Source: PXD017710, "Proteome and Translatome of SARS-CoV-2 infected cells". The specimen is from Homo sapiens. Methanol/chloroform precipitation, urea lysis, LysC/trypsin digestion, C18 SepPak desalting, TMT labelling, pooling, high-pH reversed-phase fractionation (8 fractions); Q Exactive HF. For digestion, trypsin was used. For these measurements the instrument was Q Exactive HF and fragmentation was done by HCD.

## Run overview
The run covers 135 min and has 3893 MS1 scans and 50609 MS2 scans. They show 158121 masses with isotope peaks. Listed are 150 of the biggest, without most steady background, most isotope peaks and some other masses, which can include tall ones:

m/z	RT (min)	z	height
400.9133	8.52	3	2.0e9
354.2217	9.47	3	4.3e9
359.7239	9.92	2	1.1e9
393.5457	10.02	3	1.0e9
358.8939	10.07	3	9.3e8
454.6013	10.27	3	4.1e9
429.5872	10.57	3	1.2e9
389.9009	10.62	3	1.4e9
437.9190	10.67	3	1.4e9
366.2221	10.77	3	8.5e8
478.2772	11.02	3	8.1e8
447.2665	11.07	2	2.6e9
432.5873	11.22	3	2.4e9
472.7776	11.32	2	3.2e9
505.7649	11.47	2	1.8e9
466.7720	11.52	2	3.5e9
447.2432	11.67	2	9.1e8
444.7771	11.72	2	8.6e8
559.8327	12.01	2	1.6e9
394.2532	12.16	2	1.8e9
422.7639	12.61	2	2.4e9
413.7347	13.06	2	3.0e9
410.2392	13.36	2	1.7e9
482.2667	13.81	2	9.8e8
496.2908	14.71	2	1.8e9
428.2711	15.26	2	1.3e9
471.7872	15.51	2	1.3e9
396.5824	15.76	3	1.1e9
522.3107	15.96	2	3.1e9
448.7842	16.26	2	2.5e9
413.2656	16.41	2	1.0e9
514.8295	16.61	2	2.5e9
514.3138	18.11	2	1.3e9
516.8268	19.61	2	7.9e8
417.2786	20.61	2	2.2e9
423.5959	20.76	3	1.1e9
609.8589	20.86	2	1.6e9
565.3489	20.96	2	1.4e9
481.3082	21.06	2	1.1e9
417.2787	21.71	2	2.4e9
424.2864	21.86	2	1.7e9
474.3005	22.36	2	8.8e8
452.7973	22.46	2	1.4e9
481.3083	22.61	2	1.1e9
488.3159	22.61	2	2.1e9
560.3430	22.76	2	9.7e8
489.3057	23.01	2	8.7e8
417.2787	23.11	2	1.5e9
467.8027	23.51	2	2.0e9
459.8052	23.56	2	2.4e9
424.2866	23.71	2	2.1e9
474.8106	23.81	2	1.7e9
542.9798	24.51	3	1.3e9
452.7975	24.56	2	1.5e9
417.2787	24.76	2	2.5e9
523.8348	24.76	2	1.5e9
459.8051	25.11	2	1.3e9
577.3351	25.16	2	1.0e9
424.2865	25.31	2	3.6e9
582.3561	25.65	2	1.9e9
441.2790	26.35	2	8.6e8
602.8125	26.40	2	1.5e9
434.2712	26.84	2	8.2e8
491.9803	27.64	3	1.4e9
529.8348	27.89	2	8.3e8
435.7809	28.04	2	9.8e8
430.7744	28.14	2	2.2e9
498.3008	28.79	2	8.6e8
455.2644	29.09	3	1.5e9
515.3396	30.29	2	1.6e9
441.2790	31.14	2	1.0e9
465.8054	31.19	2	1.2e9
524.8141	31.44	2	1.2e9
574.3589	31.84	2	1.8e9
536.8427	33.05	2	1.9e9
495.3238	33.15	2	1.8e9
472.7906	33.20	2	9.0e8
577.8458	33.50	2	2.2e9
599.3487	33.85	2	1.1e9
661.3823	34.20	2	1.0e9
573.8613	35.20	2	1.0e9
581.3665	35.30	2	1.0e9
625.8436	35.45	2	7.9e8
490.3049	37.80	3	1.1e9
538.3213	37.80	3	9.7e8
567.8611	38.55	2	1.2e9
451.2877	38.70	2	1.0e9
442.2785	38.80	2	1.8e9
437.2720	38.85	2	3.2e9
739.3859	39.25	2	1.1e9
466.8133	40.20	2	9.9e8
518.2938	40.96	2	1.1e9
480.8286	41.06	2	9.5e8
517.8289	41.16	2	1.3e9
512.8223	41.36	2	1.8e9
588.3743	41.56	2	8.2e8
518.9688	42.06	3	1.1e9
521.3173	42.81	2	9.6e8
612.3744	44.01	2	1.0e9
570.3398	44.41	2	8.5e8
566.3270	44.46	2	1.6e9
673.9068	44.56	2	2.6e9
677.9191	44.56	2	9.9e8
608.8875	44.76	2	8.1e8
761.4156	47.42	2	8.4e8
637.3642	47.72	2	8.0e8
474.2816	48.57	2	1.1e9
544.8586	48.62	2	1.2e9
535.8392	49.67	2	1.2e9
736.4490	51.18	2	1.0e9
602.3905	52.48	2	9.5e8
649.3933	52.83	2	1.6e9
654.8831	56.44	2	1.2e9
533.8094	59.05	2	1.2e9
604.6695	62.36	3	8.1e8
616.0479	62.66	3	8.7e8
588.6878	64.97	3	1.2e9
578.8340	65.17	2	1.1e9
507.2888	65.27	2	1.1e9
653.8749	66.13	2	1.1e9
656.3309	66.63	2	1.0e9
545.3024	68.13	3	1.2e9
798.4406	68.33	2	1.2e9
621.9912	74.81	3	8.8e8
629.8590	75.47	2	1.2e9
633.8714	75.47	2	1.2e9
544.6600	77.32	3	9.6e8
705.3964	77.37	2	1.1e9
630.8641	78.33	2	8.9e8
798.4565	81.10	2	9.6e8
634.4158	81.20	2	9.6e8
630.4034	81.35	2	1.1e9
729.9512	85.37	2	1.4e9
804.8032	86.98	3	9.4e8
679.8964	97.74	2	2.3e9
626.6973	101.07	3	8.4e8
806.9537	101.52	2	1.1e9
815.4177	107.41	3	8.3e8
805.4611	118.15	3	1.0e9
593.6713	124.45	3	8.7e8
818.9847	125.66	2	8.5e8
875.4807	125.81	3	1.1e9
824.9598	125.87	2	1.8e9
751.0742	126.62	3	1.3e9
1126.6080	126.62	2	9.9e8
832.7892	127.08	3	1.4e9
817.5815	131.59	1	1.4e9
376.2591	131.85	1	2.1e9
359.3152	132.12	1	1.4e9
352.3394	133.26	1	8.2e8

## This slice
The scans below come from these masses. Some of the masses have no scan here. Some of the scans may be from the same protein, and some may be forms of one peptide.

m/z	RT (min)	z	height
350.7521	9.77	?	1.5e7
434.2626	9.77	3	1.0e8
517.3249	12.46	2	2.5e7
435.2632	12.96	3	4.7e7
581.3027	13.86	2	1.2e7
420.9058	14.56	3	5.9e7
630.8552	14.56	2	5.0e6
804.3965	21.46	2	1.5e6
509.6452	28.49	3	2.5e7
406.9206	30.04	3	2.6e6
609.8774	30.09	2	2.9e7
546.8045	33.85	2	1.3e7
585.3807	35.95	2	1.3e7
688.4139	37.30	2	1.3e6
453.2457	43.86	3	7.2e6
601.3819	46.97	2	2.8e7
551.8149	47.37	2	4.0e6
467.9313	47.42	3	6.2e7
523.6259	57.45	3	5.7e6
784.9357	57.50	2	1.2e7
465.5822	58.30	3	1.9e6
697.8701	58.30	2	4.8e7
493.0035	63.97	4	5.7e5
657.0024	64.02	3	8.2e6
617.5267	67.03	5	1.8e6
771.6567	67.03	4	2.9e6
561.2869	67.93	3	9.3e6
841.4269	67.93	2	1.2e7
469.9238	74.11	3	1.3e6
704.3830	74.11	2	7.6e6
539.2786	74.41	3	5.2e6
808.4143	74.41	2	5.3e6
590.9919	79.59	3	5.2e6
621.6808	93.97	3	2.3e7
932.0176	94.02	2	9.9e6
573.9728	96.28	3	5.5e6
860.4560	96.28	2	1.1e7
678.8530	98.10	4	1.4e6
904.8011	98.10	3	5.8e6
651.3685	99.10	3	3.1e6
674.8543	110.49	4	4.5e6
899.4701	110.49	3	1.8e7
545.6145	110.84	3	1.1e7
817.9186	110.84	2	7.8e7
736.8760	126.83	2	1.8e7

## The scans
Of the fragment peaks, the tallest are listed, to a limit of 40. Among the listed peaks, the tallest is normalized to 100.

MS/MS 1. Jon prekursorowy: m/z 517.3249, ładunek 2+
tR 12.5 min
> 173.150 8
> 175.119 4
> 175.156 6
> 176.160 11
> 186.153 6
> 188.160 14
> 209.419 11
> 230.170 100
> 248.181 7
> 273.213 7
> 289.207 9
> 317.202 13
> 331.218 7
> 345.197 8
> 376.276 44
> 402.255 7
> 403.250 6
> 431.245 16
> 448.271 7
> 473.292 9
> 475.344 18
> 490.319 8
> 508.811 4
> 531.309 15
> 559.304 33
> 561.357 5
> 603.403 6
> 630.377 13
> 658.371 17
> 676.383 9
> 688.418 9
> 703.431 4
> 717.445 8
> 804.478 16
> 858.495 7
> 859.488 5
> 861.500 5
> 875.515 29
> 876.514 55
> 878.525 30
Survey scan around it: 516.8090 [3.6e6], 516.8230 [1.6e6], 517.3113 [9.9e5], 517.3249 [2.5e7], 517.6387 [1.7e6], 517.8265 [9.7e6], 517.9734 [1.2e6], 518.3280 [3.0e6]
Top hit: [+229.1629]-TAAAGGK[+229.1629] (99%)
Labelled peaks:
intact tag	230.170
b1	331.218
y1	376.276
b2	402.255
b3	473.292
y3	490.319
p-NH3++	508.811
y4	561.357
a6	630.377
b6	658.371
y6	703.431

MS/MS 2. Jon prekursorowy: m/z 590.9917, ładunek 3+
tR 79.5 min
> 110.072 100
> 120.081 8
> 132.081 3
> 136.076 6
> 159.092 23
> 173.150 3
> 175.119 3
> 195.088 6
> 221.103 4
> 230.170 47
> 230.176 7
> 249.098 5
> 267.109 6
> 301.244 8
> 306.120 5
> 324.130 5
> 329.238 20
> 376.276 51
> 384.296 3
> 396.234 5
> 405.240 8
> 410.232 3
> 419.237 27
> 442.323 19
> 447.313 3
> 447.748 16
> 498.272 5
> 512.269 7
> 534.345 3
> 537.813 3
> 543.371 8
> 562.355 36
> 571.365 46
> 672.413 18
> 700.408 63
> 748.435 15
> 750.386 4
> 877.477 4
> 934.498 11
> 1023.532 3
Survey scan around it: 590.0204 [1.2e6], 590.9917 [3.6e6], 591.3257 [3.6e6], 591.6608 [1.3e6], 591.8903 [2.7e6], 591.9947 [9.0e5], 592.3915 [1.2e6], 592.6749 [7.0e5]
Top hit: [+229.1629]-VLEEHGEWWK[+229.1629] (99%)
Labelled peaks:
imm. H	110.072
imm. W	159.092
internal HG	195.088
intact tag	230.170
internal EH-H2O	249.098
internal EH	267.109
a1	301.244
internal EHG-H2O	306.120
internal EHG	324.130
b1	329.238
y1	376.276
b5-H2O++	410.232
b5++	419.237
b2	442.323
b6++	447.748
b7++	512.269
a3	543.371
y2	562.355
b3	571.365
a4	672.413
b4	700.408
y3	748.435
y4	877.477
y5	934.498
b7	1023.532

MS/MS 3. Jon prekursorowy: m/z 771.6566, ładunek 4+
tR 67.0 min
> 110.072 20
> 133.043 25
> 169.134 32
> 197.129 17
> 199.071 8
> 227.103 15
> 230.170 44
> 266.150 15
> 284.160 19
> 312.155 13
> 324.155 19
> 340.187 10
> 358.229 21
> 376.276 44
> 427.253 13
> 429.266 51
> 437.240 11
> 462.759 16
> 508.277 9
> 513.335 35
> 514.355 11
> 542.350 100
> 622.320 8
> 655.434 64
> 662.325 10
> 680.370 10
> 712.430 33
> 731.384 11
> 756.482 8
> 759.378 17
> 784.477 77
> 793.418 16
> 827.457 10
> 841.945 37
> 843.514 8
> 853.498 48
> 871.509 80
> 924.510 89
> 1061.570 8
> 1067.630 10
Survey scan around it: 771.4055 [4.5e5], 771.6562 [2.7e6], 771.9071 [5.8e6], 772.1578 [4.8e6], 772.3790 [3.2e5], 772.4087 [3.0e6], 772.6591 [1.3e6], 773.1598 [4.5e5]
Top hit: [+229.1629]-QAILESPVSSC[+57.0215]PPELANHPDAQHK[+229.1629] (99%)
Labelled peaks:
imm. H	110.072
imm. C(cam)	133.043
internal PV-CO	169.134
internal PV	197.129
internal PE	227.103
intact tag	230.170
internal SPV-H2O	266.150
internal SPV	284.160
internal PPE	324.155
internal PEL	340.187
b1	358.229
y1	376.276
internal AILE	427.253
b2	429.266
internal PPEL	437.240
y6++	462.759
internal PPELA	508.277
y2	513.335
a3	514.355
b3	542.350
internal PPELAN	622.320
b4	655.434
internal PELANH	662.325
y10++	680.370
y4	712.430
a5	756.482
b5	784.477
y12++	793.418
y5	827.457
y13++	841.945
a6	843.514
b6-H2O	853.498
b6	871.509
y6	924.510
y7	1061.570
b8	1067.630

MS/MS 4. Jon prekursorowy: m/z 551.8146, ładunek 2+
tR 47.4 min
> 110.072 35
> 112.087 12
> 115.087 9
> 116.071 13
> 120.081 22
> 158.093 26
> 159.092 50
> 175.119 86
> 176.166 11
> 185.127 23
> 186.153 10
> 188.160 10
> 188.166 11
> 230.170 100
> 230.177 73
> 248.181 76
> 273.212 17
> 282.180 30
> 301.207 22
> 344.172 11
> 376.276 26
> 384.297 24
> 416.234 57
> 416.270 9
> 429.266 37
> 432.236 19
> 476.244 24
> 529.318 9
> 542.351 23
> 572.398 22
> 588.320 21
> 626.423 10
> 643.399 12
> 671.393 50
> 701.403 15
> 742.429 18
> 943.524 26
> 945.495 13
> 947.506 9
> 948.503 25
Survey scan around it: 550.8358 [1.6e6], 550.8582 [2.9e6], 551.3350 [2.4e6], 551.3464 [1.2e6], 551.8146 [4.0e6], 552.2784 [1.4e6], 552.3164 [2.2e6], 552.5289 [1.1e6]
Top hit: [+229.1629]-AQLEAWR (98%)
Labelled peaks:
imm. R-NH3	112.087
y1-NH3	158.093
imm. W	159.092
y1	175.119
intact tag	230.170
a1	273.212
b1	301.207
y2-NH3	344.172
b2	429.266
y3	432.236
b3	542.351
a4	643.399
b4	671.393
b5	742.429

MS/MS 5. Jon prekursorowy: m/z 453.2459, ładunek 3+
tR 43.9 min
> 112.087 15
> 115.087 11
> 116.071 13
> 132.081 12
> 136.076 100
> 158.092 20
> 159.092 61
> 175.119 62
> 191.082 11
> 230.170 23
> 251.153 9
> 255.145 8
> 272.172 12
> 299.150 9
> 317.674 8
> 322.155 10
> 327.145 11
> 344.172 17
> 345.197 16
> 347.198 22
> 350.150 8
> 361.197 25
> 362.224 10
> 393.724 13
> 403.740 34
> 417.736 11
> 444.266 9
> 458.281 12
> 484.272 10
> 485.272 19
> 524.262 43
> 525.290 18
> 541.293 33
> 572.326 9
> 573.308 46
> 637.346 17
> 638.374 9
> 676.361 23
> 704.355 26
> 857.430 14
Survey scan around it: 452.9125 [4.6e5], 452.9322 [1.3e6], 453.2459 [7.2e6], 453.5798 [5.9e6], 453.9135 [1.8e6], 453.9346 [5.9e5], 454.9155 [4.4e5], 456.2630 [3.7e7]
Top hit: [+229.1629]-DRGYIYWR (99%)
Labelled peaks:
imm. R-NH3	112.087
imm. Y	136.076
y1-NH3	158.092
imm. W	159.092
y1	175.119
intact tag	230.170
b2++	251.153
internal YW-CO	322.155
y2-NH3	344.172
b1	345.197
internal YW	350.150
y2	361.197
b5++	417.736
b2-NH3	484.272
y3	524.262
b3-NH3	541.293
y4	637.346
b4-NH3	704.355
y6	857.430

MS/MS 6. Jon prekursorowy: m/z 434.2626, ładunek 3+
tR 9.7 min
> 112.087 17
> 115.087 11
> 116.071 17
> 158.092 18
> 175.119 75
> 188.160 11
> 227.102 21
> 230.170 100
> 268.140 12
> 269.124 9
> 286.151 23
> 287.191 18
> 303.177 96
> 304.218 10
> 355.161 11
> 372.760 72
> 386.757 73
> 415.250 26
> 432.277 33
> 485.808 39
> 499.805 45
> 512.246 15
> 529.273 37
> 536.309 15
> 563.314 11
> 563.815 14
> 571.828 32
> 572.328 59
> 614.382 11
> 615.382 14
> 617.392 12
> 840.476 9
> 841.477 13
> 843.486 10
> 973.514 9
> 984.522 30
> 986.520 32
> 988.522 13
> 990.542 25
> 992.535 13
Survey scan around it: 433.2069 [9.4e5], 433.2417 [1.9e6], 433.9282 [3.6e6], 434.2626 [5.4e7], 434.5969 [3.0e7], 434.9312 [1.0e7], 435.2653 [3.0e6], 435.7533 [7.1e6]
Top hit: [+229.1629]-GQK[+229.1629]PEQR (99%)
Labelled peaks:
imm. R-NH3	112.087
y1-NH3	158.092
y1	175.119
intact tag	230.170
y2-NH3	286.151
b1	287.191
y2	303.177
internal PEQ	355.161
b3++	386.757
b2	415.250
b5++	499.805
y4-NH3	512.246
y4	529.273

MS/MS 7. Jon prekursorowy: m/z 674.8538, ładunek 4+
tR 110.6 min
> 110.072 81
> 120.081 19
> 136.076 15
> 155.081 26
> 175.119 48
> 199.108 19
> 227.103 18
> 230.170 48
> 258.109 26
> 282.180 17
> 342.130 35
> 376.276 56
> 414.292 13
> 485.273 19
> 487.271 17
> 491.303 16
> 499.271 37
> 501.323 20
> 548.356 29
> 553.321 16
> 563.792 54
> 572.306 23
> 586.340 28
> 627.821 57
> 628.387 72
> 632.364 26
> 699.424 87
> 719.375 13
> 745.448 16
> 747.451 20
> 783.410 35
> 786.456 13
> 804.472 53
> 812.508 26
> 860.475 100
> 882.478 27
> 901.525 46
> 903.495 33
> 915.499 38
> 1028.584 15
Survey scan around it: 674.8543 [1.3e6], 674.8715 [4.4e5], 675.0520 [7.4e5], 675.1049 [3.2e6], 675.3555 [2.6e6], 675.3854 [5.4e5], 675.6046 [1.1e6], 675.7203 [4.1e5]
Top hit: [+229.1629]-GLTMLDHEQVTPEDPGAQFLIR (99%)
Labelled peaks:
imm. H	110.072
imm. F	120.081
internal PG	155.081
y1	175.119
internal TP	199.108
internal PE	227.103
intact tag	230.170
internal EQ	258.109
internal PED	342.130
b7++	499.271
b3	501.323
y4	548.356
b8++	563.792
b9++	627.821
b4	632.364
b5	745.448
y6	747.451
y7	804.472
b6	860.475
y8	901.525

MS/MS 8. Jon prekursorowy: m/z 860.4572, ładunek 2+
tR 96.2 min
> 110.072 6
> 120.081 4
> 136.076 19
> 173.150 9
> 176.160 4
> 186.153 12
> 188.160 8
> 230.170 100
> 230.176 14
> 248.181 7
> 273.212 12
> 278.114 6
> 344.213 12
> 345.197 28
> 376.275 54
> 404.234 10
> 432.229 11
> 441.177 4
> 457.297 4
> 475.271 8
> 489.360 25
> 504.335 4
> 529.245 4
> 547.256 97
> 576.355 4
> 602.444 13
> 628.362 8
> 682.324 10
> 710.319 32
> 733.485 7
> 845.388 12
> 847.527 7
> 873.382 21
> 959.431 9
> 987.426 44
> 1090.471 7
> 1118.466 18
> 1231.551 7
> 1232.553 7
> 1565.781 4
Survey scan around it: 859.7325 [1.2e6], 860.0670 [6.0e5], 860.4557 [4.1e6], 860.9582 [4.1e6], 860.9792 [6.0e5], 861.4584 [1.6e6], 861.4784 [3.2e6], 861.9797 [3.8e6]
Top hit: [+229.1629]-DSDYYNMLLK[+229.1629] (99%)
Labelled peaks:
imm. Y	136.076
intact tag	230.170
internal YN	278.114
b1	345.197
y1	376.275
a2	404.234
b2	432.229
internal YYN	441.177
y2	489.360
b3-H2O	529.245
b3	547.256
y3	602.444
a4	682.324
b4	710.319
y4	733.485
a5	845.388
y5	847.527
b5	873.382
a6	959.431
b6	987.426
a7	1090.471
b7	1118.466
b8	1231.551
b8 isotope	1232.553

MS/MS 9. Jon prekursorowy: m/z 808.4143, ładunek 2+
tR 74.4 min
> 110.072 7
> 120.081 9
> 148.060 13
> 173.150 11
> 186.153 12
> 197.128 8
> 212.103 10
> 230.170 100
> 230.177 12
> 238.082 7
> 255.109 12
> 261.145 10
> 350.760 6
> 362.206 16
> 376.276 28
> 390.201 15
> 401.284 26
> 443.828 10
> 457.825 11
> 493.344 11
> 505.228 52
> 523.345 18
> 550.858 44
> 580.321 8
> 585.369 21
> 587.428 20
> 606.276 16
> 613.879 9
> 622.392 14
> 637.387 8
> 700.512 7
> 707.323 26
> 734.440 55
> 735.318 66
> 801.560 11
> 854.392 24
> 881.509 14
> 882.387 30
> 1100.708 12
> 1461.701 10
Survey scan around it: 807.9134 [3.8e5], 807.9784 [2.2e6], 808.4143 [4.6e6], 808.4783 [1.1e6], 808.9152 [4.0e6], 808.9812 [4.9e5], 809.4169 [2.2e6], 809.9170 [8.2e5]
Top hit: [+229.1629]-C[+57.0215]DTEFPNFK[+229.1629] (99%)
Labelled peaks:
imm. F	120.081
internal PN	212.103
intact tag	230.170
a1	362.206
y1	376.276
b1	390.201
b2	505.228
y2	523.345
b3	606.276
y3	637.387
a4	707.323
y4	734.440
b4	735.318
a5	854.392
y5	881.509
b5	882.387

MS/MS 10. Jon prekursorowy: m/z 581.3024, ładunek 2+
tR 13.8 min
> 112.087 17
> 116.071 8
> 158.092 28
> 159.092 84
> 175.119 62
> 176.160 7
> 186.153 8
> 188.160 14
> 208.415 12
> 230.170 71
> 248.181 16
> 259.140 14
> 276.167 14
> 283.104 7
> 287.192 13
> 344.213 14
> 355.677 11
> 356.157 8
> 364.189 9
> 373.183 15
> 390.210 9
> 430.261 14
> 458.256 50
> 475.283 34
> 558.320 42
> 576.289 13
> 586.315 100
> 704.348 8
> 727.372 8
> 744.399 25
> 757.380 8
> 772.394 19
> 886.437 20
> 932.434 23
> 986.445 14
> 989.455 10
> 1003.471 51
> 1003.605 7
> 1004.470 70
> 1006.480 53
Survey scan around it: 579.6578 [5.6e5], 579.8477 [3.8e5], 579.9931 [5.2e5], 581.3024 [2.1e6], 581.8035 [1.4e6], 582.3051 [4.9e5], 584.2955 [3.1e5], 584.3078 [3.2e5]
Top hit: [+229.1629]-GGNQWNTR (99%)
Labelled peaks:
imm. R-NH3	112.087
y1-NH3	158.092
imm. W	159.092
y1	175.119
intact tag	230.170
y2-NH3	259.140
y2	276.167
b1	287.192
b2	344.213
y3-NH3	373.183
y3	390.210
a3	430.261
b3	458.256
a4	558.320
y4	576.289
b4	586.315
y5	704.348
a5	744.399
b5	772.394
b6	886.437

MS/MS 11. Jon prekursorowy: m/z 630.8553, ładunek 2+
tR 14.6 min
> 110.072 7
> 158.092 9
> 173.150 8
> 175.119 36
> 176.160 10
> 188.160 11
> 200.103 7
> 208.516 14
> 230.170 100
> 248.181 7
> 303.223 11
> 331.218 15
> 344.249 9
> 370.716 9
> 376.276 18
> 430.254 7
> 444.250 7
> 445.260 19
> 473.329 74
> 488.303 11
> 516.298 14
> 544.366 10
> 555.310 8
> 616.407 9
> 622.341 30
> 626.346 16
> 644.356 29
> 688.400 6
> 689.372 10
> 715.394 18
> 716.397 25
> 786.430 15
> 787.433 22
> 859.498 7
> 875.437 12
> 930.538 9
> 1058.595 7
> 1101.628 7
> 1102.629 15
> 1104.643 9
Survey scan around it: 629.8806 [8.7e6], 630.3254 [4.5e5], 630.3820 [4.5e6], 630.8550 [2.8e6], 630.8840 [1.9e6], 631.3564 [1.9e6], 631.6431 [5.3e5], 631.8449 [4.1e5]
Top hit: [+229.1629]-RGEAPFAQR (99%)
Labelled peaks:
y1-NH3	158.092
y1	175.119
intact tag	230.170
b5++	370.716
b6++	444.250
b3-NH3	555.310
p-NH3++	622.341
b4-NH3	626.346
y6	689.372
y8	875.437

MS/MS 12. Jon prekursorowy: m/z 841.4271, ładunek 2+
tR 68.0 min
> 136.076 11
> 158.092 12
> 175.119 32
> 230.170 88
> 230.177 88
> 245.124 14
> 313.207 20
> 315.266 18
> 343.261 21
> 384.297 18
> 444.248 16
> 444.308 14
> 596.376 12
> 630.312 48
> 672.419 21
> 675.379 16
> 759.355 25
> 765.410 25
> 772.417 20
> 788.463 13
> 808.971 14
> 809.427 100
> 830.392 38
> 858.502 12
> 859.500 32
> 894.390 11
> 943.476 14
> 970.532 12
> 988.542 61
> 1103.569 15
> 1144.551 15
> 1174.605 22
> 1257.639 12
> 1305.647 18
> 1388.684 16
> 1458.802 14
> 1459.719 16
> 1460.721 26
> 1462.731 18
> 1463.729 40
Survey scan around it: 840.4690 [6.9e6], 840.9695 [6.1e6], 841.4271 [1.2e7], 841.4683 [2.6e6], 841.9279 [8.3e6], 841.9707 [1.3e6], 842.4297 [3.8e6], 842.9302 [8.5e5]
Top hit: [+229.1629]-M[+15.9949]MADEALGSGLVSR (95%)
Labelled peaks:
y1-NH3	158.092
y1	175.119
intact tag	230.170
y2-NH3	245.124
b2-CH4SO	444.248
b4-CH4SO	630.312
y7	675.379
b5-CH4SO	759.355
y8	788.463
p-CH4SO++	809.427
b6-CH4SO	830.392
y9	859.500
b6	894.390
b7-CH4SO	943.476
y10-H2O	970.532
y10	988.542
y11	1103.569
b10-CH4SO	1144.551
y12	1174.605
b11-CH4SO	1257.639
y13	1305.647

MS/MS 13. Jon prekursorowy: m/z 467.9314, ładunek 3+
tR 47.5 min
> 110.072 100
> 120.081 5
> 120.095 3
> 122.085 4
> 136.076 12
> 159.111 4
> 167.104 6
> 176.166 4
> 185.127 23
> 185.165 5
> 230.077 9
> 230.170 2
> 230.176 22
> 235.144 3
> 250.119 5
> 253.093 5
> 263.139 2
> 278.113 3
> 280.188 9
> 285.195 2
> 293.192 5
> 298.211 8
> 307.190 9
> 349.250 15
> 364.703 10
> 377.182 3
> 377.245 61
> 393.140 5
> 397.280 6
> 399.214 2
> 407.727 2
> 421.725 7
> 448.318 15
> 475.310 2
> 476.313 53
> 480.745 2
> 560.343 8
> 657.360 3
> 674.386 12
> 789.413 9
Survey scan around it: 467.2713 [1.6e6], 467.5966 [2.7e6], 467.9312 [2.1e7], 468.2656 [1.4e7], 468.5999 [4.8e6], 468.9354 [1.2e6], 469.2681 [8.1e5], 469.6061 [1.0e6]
Top hit: no peptide assigned

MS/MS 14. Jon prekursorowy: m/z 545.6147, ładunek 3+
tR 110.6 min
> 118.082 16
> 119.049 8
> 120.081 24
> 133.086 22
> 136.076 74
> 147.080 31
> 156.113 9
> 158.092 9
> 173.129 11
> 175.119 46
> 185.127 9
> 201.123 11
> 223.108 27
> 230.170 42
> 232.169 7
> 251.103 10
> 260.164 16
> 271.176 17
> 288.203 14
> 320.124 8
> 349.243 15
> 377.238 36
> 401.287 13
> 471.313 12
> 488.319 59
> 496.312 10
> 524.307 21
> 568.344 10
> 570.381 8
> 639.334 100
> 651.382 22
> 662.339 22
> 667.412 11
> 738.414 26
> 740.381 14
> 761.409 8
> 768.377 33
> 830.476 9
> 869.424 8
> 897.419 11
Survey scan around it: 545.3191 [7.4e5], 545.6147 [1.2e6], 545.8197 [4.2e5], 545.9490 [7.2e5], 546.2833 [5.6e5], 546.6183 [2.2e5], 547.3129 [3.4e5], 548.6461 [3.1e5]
Top hit: [+229.1629]-FFDEESYSLLR (99%)
Labelled peaks:
imm. F	120.081
imm. Y	136.076
y1-NH3	158.092
internal SL-CO	173.129
y1	175.119
internal SL	201.123
internal SY-CO	223.108
intact tag	230.170
internal SY	251.103
y2-NH3	271.176
y2	288.203
a1	349.243
b1	377.238
y3	401.287
y4	488.319
a2	496.312
b2	524.307
b3	639.334
y5	651.382
y6	738.414
a4	740.381
b4	768.377
a5	869.424
b5	897.419

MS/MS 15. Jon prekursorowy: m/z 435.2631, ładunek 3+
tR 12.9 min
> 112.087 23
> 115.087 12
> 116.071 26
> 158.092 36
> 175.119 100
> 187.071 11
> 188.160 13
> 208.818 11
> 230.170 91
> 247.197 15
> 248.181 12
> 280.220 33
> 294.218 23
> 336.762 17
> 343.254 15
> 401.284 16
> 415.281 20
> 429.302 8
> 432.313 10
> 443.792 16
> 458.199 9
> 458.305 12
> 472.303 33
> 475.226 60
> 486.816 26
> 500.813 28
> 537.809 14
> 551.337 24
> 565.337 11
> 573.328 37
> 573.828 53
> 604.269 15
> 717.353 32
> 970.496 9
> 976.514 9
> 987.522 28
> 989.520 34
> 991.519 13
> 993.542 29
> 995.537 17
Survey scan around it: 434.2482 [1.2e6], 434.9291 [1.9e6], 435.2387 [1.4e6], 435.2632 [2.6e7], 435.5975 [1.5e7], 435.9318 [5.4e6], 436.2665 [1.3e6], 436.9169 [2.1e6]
Top hit: [+229.1629]-K[+229.1629]LEGGGER (99%)
Labelled peaks:
imm. R-NH3	112.087
y1-NH3	158.092
y1	175.119
intact tag	230.170
b1++	294.218
b3++	415.281
b4++	443.792
y5-NH3	458.199
b5++	472.303
y5	475.226
b6++	500.813
b7++	565.337
y6	604.269
y7	717.353

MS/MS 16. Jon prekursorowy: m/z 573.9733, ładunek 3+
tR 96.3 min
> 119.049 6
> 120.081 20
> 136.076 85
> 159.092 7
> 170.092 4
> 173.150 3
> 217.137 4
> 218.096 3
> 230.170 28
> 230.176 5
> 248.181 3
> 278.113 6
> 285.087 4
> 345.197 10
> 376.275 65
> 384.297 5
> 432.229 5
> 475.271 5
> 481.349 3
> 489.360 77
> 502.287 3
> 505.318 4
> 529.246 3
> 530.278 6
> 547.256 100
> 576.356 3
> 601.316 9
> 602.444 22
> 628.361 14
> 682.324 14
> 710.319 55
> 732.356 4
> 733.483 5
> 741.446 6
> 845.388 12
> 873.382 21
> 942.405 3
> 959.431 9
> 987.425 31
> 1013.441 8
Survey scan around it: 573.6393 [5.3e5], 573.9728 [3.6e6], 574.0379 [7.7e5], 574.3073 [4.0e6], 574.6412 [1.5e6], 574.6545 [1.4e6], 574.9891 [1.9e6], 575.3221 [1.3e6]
The same neutral mass as scan 8, in a different charge state and at about the same time. Shared peaks include that scan's b3, b4, b5, b6, y1, y2, y3 and y4.
Top hit: [+229.1629]-DSDYYNMLLK[+229.1629] (99%)
Labelled peaks:
imm. Y	136.076
intact tag	230.170
internal YN	278.113
b1	345.197
y1	376.275
b2	432.229
y2	489.360
b3-H2O	529.246
b3	547.256
y3	602.444
a4	682.324
b4	710.319
y4	733.483
a5	845.388
b5	873.382
a6	959.431
b6	987.425

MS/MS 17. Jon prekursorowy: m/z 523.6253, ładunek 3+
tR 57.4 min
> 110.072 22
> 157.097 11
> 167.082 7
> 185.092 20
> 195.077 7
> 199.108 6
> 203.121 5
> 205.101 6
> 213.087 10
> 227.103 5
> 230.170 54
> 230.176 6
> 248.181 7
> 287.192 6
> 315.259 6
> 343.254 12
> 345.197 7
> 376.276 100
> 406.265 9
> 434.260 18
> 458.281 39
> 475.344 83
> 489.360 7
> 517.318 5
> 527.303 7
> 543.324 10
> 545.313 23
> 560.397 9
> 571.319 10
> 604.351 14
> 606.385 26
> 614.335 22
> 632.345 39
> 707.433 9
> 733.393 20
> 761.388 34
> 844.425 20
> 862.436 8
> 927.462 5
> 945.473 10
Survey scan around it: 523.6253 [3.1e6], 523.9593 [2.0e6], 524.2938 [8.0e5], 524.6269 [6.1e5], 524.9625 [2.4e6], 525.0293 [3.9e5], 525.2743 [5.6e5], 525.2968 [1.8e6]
Top hit: [+229.1629]-LDSSETTMVK[+229.1629] (99%)
Labelled peaks:
intact tag	230.170
a1	315.259
b1	343.254
y1	376.276
b2	458.281
y2	475.344
a3	517.318
b3-H2O	527.303
b3	545.313
a4	604.351
y3	606.385
b4-H2O	614.335
b4	632.345
y4	707.433
a5	733.393
b5	761.388
b6-H2O	844.425
b6	862.436
b7-H2O	945.473

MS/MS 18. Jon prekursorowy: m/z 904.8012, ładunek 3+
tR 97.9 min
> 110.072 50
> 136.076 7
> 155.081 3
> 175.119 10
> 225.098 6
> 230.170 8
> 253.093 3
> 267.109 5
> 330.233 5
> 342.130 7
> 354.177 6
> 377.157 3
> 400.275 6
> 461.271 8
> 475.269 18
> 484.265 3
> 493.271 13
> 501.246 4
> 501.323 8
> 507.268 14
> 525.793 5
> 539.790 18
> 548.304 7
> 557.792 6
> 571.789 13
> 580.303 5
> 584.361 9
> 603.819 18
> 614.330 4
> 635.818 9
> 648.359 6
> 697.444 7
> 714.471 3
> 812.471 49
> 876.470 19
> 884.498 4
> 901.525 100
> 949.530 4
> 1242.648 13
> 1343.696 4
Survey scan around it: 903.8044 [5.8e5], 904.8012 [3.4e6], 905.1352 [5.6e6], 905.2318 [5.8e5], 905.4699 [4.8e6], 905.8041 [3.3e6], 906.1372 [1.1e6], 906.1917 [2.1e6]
Against scan 7, the neutral mass is about 16.00 Da heavier. The peaks in common include scan 7's b3, y1 and y8. Moved by the same mass, divided by the ion's charge: scan 7's b4 to 648.359, b6 to 876.470, b7++ to 507.268, b8++ to 571.789, b9++ to 635.818.
Top hit: [+229.1629]-GLTM[+15.9949]LDHEQVTPEDPGAQFLIR (99%)
Labelled peaks:
imm. H	110.072
internal PG	155.081
y1	175.119
internal DH-CO	225.098
intact tag	230.170
internal DH	253.093
internal HE	267.109
internal PED	342.130
internal PGAQ	354.177
b2	400.275
internal PGAQF	501.246
b3	501.323
b7++	507.268
b8++	571.789
b4-CH4SO	584.361
internal PGAQFL	614.330
b9++	635.818
b4	648.359
b5-CH4SO	697.444
b6-CH4SO	812.471
b6	876.470
y8-NH3	884.498
y8	901.525
b7-CH4SO	949.530
y11	1242.648
y12	1343.696

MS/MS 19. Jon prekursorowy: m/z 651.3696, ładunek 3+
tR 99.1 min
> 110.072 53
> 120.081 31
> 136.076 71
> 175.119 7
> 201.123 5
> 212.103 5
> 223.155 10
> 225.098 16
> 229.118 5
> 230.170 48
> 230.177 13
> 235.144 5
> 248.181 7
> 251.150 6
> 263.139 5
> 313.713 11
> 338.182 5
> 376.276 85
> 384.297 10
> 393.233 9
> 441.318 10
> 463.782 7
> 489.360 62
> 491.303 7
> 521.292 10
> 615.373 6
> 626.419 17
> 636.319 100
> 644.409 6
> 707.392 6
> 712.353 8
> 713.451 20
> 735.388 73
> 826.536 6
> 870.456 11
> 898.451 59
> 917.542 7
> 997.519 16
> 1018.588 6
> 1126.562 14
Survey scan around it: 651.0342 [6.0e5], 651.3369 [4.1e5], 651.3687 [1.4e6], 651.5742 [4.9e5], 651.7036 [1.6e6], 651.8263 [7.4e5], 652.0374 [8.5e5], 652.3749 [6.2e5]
Top hit: [+229.1629]-YQDVYVELSHIK[+229.1629] (99%)
Labelled peaks:
imm. H	110.072
imm. Y	136.076
internal LS	201.123
internal HI-CO	223.155
internal SH	225.098
internal VE	229.118
intact tag	230.170
internal VY-CO	235.144
internal HI	251.150
internal VY	263.139
y3++	313.713
internal LSH	338.182
y1	376.276
b1	393.233
y2	489.360
b2	521.292
y3	626.419
b3	636.319
a4	707.392
y4	713.451
b4	735.388
y5	826.536
a5	870.456
b5	898.451
b6	997.519
b7	1126.562

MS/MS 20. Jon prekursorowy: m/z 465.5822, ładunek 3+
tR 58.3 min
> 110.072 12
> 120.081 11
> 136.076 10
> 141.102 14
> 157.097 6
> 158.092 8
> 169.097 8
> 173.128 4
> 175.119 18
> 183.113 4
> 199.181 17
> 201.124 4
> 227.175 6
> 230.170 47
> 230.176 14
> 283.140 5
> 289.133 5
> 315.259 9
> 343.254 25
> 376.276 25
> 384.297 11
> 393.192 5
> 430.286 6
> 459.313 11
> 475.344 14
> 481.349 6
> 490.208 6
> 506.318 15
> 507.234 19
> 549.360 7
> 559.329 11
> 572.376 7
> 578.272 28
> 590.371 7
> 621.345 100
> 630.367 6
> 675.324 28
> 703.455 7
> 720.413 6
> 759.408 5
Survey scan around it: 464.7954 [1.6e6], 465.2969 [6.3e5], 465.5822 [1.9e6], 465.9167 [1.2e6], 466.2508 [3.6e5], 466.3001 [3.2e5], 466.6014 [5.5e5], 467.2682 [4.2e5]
Top hit: [+229.1629]-LYDVPANSMR (99%)
Labelled peaks:
imm. Y	136.076
internal PA-CO	141.102
y1-NH3	158.092
internal PA	169.097
y1	175.119
intact tag	230.170
internal PAN	283.140
y2-NH3	289.133
a1	315.259
b1	343.254
y3	393.192
y4-NH3	490.208
b2	506.318
y4	507.234
y5	578.272
b3	621.345
y6	675.324
b4	720.413

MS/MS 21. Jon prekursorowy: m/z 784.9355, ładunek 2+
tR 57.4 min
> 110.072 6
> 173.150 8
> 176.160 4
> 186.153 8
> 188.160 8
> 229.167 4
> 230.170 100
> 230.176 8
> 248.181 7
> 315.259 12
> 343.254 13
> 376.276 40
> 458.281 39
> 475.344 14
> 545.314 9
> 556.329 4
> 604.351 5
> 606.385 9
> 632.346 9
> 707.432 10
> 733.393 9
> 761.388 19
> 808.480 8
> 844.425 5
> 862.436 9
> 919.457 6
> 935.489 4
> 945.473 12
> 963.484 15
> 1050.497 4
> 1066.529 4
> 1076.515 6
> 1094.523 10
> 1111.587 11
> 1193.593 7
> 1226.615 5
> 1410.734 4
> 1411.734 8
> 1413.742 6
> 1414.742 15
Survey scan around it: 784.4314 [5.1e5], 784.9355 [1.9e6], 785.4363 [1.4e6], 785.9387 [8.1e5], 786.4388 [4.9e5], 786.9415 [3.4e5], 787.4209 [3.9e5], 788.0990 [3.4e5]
The same neutral mass as scan 17, at another charge and at about the same time. The peaks in common include scan 17's b3, b4, b5, b6, y1, y2, y3 and y4.
Top hit: [+229.1629]-LDSSETTMVK[+229.1629] (99%)
Labelled peaks:
intact tag	230.170
a1	315.259
b1	343.254
y1	376.276
b2	458.281
y2	475.344
b3	545.314
a4	604.351
y3	606.385
b4	632.346
y4	707.432
a5	733.393
b5	761.388
y5	808.480
b6-H2O	844.425
b6	862.436
a7	935.489
b7-H2O	945.473
b7	963.484
a8	1066.529
b8-H2O	1076.515
b8	1094.523
y8	1111.587
b9	1193.593
y9	1226.615

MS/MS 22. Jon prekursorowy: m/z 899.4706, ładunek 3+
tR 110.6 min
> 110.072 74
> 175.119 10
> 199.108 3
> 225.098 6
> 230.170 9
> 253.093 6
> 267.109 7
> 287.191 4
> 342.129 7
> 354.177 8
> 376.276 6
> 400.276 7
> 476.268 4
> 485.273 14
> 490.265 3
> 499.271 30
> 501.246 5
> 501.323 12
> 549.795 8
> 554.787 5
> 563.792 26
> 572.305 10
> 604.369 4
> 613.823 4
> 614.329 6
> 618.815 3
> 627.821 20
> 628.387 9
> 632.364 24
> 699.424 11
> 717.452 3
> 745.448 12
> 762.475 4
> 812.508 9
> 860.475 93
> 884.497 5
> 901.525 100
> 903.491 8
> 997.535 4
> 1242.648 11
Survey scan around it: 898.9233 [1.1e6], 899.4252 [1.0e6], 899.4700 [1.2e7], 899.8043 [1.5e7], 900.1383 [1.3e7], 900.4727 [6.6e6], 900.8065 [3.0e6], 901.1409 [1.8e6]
Same neutral mass as scan 7, in a different charge state and at about the same time. The peaks in common include scan 7's b4, b5, b6, b7++, b8++, b9++, y1 and y8.
Top hit: [+229.1629]-GLTMLDHEQVTPEDPGAQFLIR (99%)
Labelled peaks:
imm. H	110.072
y1	175.119
internal TP	199.108
internal DH-CO	225.098
intact tag	230.170
internal DH	253.093
internal HE	267.109
b1	287.191
internal PED	342.129
internal PGAQ	354.177
b2	400.276
b7-H2O++	490.265
b7++	499.271
internal PGAQF	501.246
b3	501.323
b8-H2O++	554.787
b8++	563.792
a4	604.369
internal PGAQFL	614.329
b9-H2O++	618.815
b9++	627.821
b4	632.364
a5	717.452
b5	745.448
b6	860.475
y8-NH3	884.497
y8	901.525
b7	997.535
y11	1242.648

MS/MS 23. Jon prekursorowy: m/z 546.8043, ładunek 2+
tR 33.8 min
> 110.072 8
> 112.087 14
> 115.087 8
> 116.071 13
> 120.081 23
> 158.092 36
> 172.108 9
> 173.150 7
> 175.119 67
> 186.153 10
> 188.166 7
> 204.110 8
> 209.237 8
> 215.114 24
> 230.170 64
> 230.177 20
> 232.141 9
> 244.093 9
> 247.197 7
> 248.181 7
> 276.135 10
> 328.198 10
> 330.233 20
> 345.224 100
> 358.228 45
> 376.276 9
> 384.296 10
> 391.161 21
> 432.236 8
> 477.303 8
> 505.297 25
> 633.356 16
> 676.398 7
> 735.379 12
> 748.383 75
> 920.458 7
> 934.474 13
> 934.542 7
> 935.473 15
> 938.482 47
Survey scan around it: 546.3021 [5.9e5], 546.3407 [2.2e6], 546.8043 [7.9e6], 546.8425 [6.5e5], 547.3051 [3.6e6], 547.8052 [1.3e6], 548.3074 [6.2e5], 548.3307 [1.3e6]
Top hit: [+229.1629]-QFQDLGR (99%)
Labelled peaks:
imm. R-NH3	112.087
imm. F	120.081
y1-NH3	158.092
y1	175.119
y2-NH3	215.114
intact tag	230.170
y2	232.141
internal QD	244.093
internal FQ	276.135
y3-NH3	328.198
a1	330.233
y3	345.224
b1	358.228
internal FQD	391.161
a2	477.303
b2	505.297
b3	633.356
y6	735.379
b4	748.383

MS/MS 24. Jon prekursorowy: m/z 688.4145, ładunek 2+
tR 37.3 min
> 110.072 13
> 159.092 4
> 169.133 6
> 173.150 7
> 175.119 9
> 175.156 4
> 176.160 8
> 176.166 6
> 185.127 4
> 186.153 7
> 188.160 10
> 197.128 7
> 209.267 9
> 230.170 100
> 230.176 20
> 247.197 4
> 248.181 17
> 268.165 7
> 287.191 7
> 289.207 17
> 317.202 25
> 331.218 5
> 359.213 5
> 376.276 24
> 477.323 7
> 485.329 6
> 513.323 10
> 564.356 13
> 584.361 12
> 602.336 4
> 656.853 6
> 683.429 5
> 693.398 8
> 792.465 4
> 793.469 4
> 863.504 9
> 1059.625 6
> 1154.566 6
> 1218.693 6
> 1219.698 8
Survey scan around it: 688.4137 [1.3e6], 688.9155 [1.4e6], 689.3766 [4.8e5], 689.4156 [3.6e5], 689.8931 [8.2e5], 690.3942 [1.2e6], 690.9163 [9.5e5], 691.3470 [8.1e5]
Top hit: [+229.1629]-SPVAVQ[+0.9840]STK[+229.1629] (99%)
Labelled peaks:
intact tag	230.170
internal PVA	268.165
a1	289.207
b1	317.202
y1	376.276
y2	477.323
a3	485.329
b3	513.323
y3	564.356
b4	584.361
b5	683.429
y4	693.398
y5	792.465
y5 isotope	793.469
y6	863.504
y8	1059.625

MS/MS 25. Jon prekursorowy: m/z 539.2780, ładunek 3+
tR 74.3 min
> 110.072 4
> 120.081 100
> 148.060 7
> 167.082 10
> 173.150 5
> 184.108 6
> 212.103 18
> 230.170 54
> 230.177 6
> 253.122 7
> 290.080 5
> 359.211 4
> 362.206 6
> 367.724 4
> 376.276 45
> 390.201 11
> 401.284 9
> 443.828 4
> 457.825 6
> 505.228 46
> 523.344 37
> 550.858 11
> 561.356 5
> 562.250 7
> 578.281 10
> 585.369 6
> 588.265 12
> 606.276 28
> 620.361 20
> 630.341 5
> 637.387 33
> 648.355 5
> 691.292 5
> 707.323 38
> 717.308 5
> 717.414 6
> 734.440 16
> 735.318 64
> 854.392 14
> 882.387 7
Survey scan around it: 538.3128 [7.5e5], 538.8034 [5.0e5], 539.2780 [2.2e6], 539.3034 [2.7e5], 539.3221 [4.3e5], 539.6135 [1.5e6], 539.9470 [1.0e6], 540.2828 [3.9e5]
Same neutral mass as scan 9, at another charge and at about the same time. Recurring here: that scan's b2, b3, b4, b5, y1, y2, y3 and y4.
Top hit: [+229.1629]-C[+57.0215]DTEFPNFK[+229.1629] (99%)
Labelled peaks:
imm. F	120.081
internal PN-CO	184.108
internal PN	212.103
intact tag	230.170
y4-NH3++	359.211
a1	362.206
y4++	367.724
y1	376.276
b1	390.201
b2	505.228
y2	523.344
a3	578.281
b3-H2O	588.265
b3	606.276
y3-NH3	620.361
y3	637.387
a4	707.323
b4-H2O	717.308
y4-NH3	717.414
y4	734.440
b4	735.318
a5	854.392
b5	882.387

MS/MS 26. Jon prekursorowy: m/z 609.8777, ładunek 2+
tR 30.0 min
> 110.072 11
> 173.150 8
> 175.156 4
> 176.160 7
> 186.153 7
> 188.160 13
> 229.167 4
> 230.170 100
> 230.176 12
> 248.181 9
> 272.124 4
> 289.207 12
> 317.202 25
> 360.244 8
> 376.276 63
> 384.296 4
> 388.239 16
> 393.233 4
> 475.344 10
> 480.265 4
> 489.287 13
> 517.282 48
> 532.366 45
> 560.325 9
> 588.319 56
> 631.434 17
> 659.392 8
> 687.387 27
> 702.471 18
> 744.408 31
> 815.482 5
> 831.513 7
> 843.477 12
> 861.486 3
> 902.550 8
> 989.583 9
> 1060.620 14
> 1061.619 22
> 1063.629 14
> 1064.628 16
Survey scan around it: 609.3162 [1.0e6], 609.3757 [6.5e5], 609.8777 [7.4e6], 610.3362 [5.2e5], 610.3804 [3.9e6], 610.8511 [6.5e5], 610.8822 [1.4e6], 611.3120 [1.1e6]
Top hit: [+229.1629]-SAEAVGVK[+229.1629] (99%)
Labelled peaks:
intact tag	230.170
internal AEA	272.124
a1	289.207
b1	317.202
a2	360.244
y1	376.276
b2	388.239
y2	475.344
a3	489.287
b3	517.282
y3	532.366
a4	560.325
b4	588.319
y4	631.434
a5	659.392
b5	687.387
y5	702.471
b6	744.408
a7	815.482
y6	831.513
b7	843.477
y7	902.550

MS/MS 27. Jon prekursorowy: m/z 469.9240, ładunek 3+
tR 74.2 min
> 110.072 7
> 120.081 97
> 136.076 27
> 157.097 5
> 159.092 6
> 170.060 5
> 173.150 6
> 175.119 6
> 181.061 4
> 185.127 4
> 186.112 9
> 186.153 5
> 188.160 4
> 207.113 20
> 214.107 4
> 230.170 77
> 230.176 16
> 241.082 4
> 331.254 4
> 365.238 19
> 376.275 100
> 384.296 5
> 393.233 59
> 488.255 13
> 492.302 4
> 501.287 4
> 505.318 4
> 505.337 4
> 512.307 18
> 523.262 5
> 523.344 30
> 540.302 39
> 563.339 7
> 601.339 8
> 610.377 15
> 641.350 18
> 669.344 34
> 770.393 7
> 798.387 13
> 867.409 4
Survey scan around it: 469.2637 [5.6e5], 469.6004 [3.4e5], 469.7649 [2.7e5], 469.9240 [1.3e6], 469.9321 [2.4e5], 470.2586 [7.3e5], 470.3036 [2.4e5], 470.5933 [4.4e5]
Top hit: [+229.1629]-YFEESFK[+229.1629] (99%)
Labelled peaks:
imm. F	120.081
imm. Y	136.076
intact tag	230.170
a1	365.238
y1	376.275
b1	393.233
y2-H2O	505.337
a2	512.307
y2	523.344
b2	540.302
y3	610.377
a3	641.350
b3	669.344
a4	770.393
b4	798.387
b5-H2O	867.409

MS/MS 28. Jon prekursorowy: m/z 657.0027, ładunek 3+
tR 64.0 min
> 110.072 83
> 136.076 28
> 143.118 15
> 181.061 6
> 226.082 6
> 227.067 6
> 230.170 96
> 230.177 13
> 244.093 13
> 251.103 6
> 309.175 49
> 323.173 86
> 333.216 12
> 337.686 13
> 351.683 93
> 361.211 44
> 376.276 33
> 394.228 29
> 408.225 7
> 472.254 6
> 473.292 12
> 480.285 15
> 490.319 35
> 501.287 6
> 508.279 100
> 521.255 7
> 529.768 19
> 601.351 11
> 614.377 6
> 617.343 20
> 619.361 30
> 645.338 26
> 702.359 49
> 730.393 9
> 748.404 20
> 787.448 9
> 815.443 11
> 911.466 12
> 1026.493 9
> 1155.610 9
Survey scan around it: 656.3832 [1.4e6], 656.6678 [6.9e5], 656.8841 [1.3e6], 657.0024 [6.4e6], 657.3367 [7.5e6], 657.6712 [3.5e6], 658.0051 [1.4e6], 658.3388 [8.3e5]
Top hit: [+229.1629]-MFHGIQDYEENK[+229.1629] (99%)
Labelled peaks:
imm. H	110.072
imm. Y	136.076
intact tag	230.170
internal QD	244.093
b3++	323.173
a1	333.216
b4++	351.683
b1	361.211
y1	376.276
b5++	408.225
b6++	472.254
y2-NH3	473.292
a2	480.285
y2	490.319
b2	508.279
b7-NH3++	521.255
b7++	529.768
y3-H2O	601.351
a3	617.343
y3	619.361
b3	645.338
b4	702.359
y4-H2O	730.393
y4	748.404
a5	787.448
b5	815.443
y5	911.466
y6	1026.493

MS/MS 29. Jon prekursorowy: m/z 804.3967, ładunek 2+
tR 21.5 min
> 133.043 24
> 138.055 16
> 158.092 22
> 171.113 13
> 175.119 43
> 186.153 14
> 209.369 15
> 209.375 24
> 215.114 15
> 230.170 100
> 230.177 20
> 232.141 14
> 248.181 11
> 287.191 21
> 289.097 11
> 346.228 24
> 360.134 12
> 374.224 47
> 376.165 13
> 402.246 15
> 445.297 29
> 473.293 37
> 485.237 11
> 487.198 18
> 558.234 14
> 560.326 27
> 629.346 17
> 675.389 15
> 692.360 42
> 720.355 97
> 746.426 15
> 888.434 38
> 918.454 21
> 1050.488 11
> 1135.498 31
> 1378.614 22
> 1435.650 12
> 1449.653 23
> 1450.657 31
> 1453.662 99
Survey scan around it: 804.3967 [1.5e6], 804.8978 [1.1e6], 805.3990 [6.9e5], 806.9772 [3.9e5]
Top hit: [+229.1629]-GSVSC[+57.0215]PTC[+57.0215]QAVGR (99%)
Labelled peaks:
imm. C(cam)	133.043
y1-NH3	158.092
internal AV	171.113
y1	175.119
y2-NH3	215.114
intact tag	230.170
y2	232.141
b1	287.191
internal C[+57.0215]Q	289.097
a2	346.228
internal C[+57.0215]QA	360.134
b2	374.224
y4	402.246
a3	445.297
b3	473.293
internal PTC[+57.0215]Q	487.198
internal PTC[+57.0215]QA	558.234
b4	560.326
a5	692.360
b5	720.355
y8	888.434
b7	918.454
y10	1135.498

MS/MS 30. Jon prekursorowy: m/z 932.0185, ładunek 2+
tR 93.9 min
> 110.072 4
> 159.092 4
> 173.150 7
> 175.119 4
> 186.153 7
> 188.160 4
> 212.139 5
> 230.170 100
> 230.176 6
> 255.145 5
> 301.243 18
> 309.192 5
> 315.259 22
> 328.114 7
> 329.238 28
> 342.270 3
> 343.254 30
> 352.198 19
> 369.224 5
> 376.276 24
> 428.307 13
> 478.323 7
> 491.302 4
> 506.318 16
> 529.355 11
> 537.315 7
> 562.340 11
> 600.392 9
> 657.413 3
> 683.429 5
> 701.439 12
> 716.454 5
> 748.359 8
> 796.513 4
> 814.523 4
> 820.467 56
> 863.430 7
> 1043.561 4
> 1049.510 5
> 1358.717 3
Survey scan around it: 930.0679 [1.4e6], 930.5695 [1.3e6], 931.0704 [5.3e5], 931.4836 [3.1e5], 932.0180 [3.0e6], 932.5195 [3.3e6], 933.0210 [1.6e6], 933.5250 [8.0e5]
Top hit: [+229.1629]-VVTATLWGEDADK[+229.1629] (99%)
Labelled peaks:
imm. W	159.092
intact tag	230.170
a1	301.243
b1	329.238
y1	376.276
b2	428.307
y2	491.302
b3	529.355
y3	562.340
b4	600.392
b5-H2O	683.429
b5	701.439
b6-H2O	796.513
b6	814.523
y6	863.430
y7	1049.510

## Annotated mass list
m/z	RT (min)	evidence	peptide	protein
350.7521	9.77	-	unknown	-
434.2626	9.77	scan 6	[+229.1629]-GQK[+229.1629]PEQR	H1-10
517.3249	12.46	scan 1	[+229.1629]-TAAAGGK[+229.1629]	H1-10
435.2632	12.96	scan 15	[+229.1629]-K[+229.1629]LEGGGER	H1-10
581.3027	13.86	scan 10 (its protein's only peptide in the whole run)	[+229.1629]-GGNQWNTR	EPB41L5 (rests on one peptide)
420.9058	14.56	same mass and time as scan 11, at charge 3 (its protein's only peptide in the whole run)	[+229.1629]-RGEAPFAQR	COA3 (rests on one peptide)
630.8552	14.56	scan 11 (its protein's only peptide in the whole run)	[+229.1629]-RGEAPFAQR	COA3 (rests on one peptide)
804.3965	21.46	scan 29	[+229.1629]-GSVSC[+57.0215]PTC[+57.0215]QAVGR	ZNF512
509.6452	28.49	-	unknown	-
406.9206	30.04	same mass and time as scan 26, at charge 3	[+229.1629]-SAEAVGVK[+229.1629]	RPA1
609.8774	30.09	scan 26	[+229.1629]-SAEAVGVK[+229.1629]	RPA1
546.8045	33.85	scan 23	[+229.1629]-QFQDLGR	DDX23
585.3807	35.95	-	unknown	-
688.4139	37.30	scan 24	[+229.1629]-SPVAVQ[+0.9840]STK[+229.1629]	ECH1
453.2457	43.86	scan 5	[+229.1629]-DRGYIYWR	AP2B1 (or a close relative)
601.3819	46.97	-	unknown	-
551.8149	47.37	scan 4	[+229.1629]-AQLEAWR	TRIOBP
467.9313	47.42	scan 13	unknown	-
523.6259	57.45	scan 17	[+229.1629]-LDSSETTMVK[+229.1629]	SAE1
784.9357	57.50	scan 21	[+229.1629]-LDSSETTMVK[+229.1629]	SAE1
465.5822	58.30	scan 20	[+229.1629]-LYDVPANSMR	BUB3
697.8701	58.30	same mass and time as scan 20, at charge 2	[+229.1629]-LYDVPANSMR	BUB3
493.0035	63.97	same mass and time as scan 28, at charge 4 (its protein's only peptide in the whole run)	[+229.1629]-MFHGIQDYEENK[+229.1629]	PHYH (rests on one peptide)
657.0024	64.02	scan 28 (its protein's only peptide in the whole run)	[+229.1629]-MFHGIQDYEENK[+229.1629]	PHYH (rests on one peptide)
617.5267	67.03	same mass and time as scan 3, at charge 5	[+229.1629]-QAILESPVSSC[+57.0215]PPELANHPDAQHK[+229.1629]	DDX23
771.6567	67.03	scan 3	[+229.1629]-QAILESPVSSC[+57.0215]PPELANHPDAQHK[+229.1629]	DDX23
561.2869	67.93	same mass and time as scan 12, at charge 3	[+229.1629]-M[+15.9949]MADEALGSGLVSR	ECH1
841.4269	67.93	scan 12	[+229.1629]-M[+15.9949]MADEALGSGLVSR	ECH1
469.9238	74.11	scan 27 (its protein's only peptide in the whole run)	[+229.1629]-YFEESFK[+229.1629]	XAB2 (rests on one peptide)
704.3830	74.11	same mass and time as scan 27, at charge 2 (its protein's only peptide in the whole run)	[+229.1629]-YFEESFK[+229.1629]	XAB2 (rests on one peptide)
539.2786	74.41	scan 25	[+229.1629]-C[+57.0215]DTEFPNFK[+229.1629]	RPA1
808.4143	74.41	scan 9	[+229.1629]-C[+57.0215]DTEFPNFK[+229.1629]	RPA1
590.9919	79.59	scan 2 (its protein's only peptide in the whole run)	[+229.1629]-VLEEHGEWWK[+229.1629]	LYN (rests on one peptide)
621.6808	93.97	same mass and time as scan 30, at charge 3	[+229.1629]-VVTATLWGEDADK[+229.1629]	RPA1
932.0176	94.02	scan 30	[+229.1629]-VVTATLWGEDADK[+229.1629]	RPA1
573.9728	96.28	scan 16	[+229.1629]-DSDYYNMLLK[+229.1629]	AP2B1
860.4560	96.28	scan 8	[+229.1629]-DSDYYNMLLK[+229.1629]	AP2B1
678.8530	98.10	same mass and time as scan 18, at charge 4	[+229.1629]-GLTM[+15.9949]LDHEQVTPEDPGAQFLIR	SAE1
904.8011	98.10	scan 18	[+229.1629]-GLTM[+15.9949]LDHEQVTPEDPGAQFLIR	SAE1
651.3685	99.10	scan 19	[+229.1629]-YQDVYVELSHIK[+229.1629]	TRIOBP
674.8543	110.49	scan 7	[+229.1629]-GLTMLDHEQVTPEDPGAQFLIR	SAE1
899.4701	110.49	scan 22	[+229.1629]-GLTMLDHEQVTPEDPGAQFLIR	SAE1
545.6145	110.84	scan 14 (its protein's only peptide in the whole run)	[+229.1629]-FFDEESYSLLR	SSR4 (rests on one peptide)
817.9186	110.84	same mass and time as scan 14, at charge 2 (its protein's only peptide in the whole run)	[+229.1629]-FFDEESYSLLR	SSR4 (rests on one peptide)
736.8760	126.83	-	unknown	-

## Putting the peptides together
- Scans 1, 6 and 15: 3 peptides of Histone H1.10 (H1-10, Q92522). These scans cover residues 120-127, 164-170 and 189-195 of its 213 residues.
- Scans 3 and 23: 2 peptides of Probable ATP-dependent RNA helicase DDX23 (DDX23, Q9BUQ8). These scans cover residues 197-203 and 781-804 of its 820 residues.
- Scans 4 and 19: 2 peptides of TRIO and F-actin-binding protein (TRIOBP, Q9H2D6). These scans cover residues 2077-2083 and 2321-2332 of its 2365 residues.
- Scans 5, 8 and 16: 2 peptides of AP-2 complex subunit beta (AP2B1, P63010). These scans cover residues 273-282 and 521-528 of its 937 residues. 1 of the peptides could also come from a close relative.
- Scans 7, 17, 18, 21 and 22: 2 peptides of SUMO-activating enzyme subunit 1 (SAE1, Q9UBE0). These scans cover residues 62-83 and 199-208 of its 346 residues.
- Scans 9, 25, 26 and 30: 3 peptides of Replication protein A 70 kDa DNA-binding subunit (RPA1, P27694). These scans cover residues 104-111, 355-367 and 503-511 of its 616 residues.
- Scans 12 and 24: 2 peptides of Delta(3,5)-Delta(2,4)-dienoyl-CoA isomerase, mitochondrial (ECH1, Q13011). These scans cover residues 232-245 and 268-276 of its 328 residues.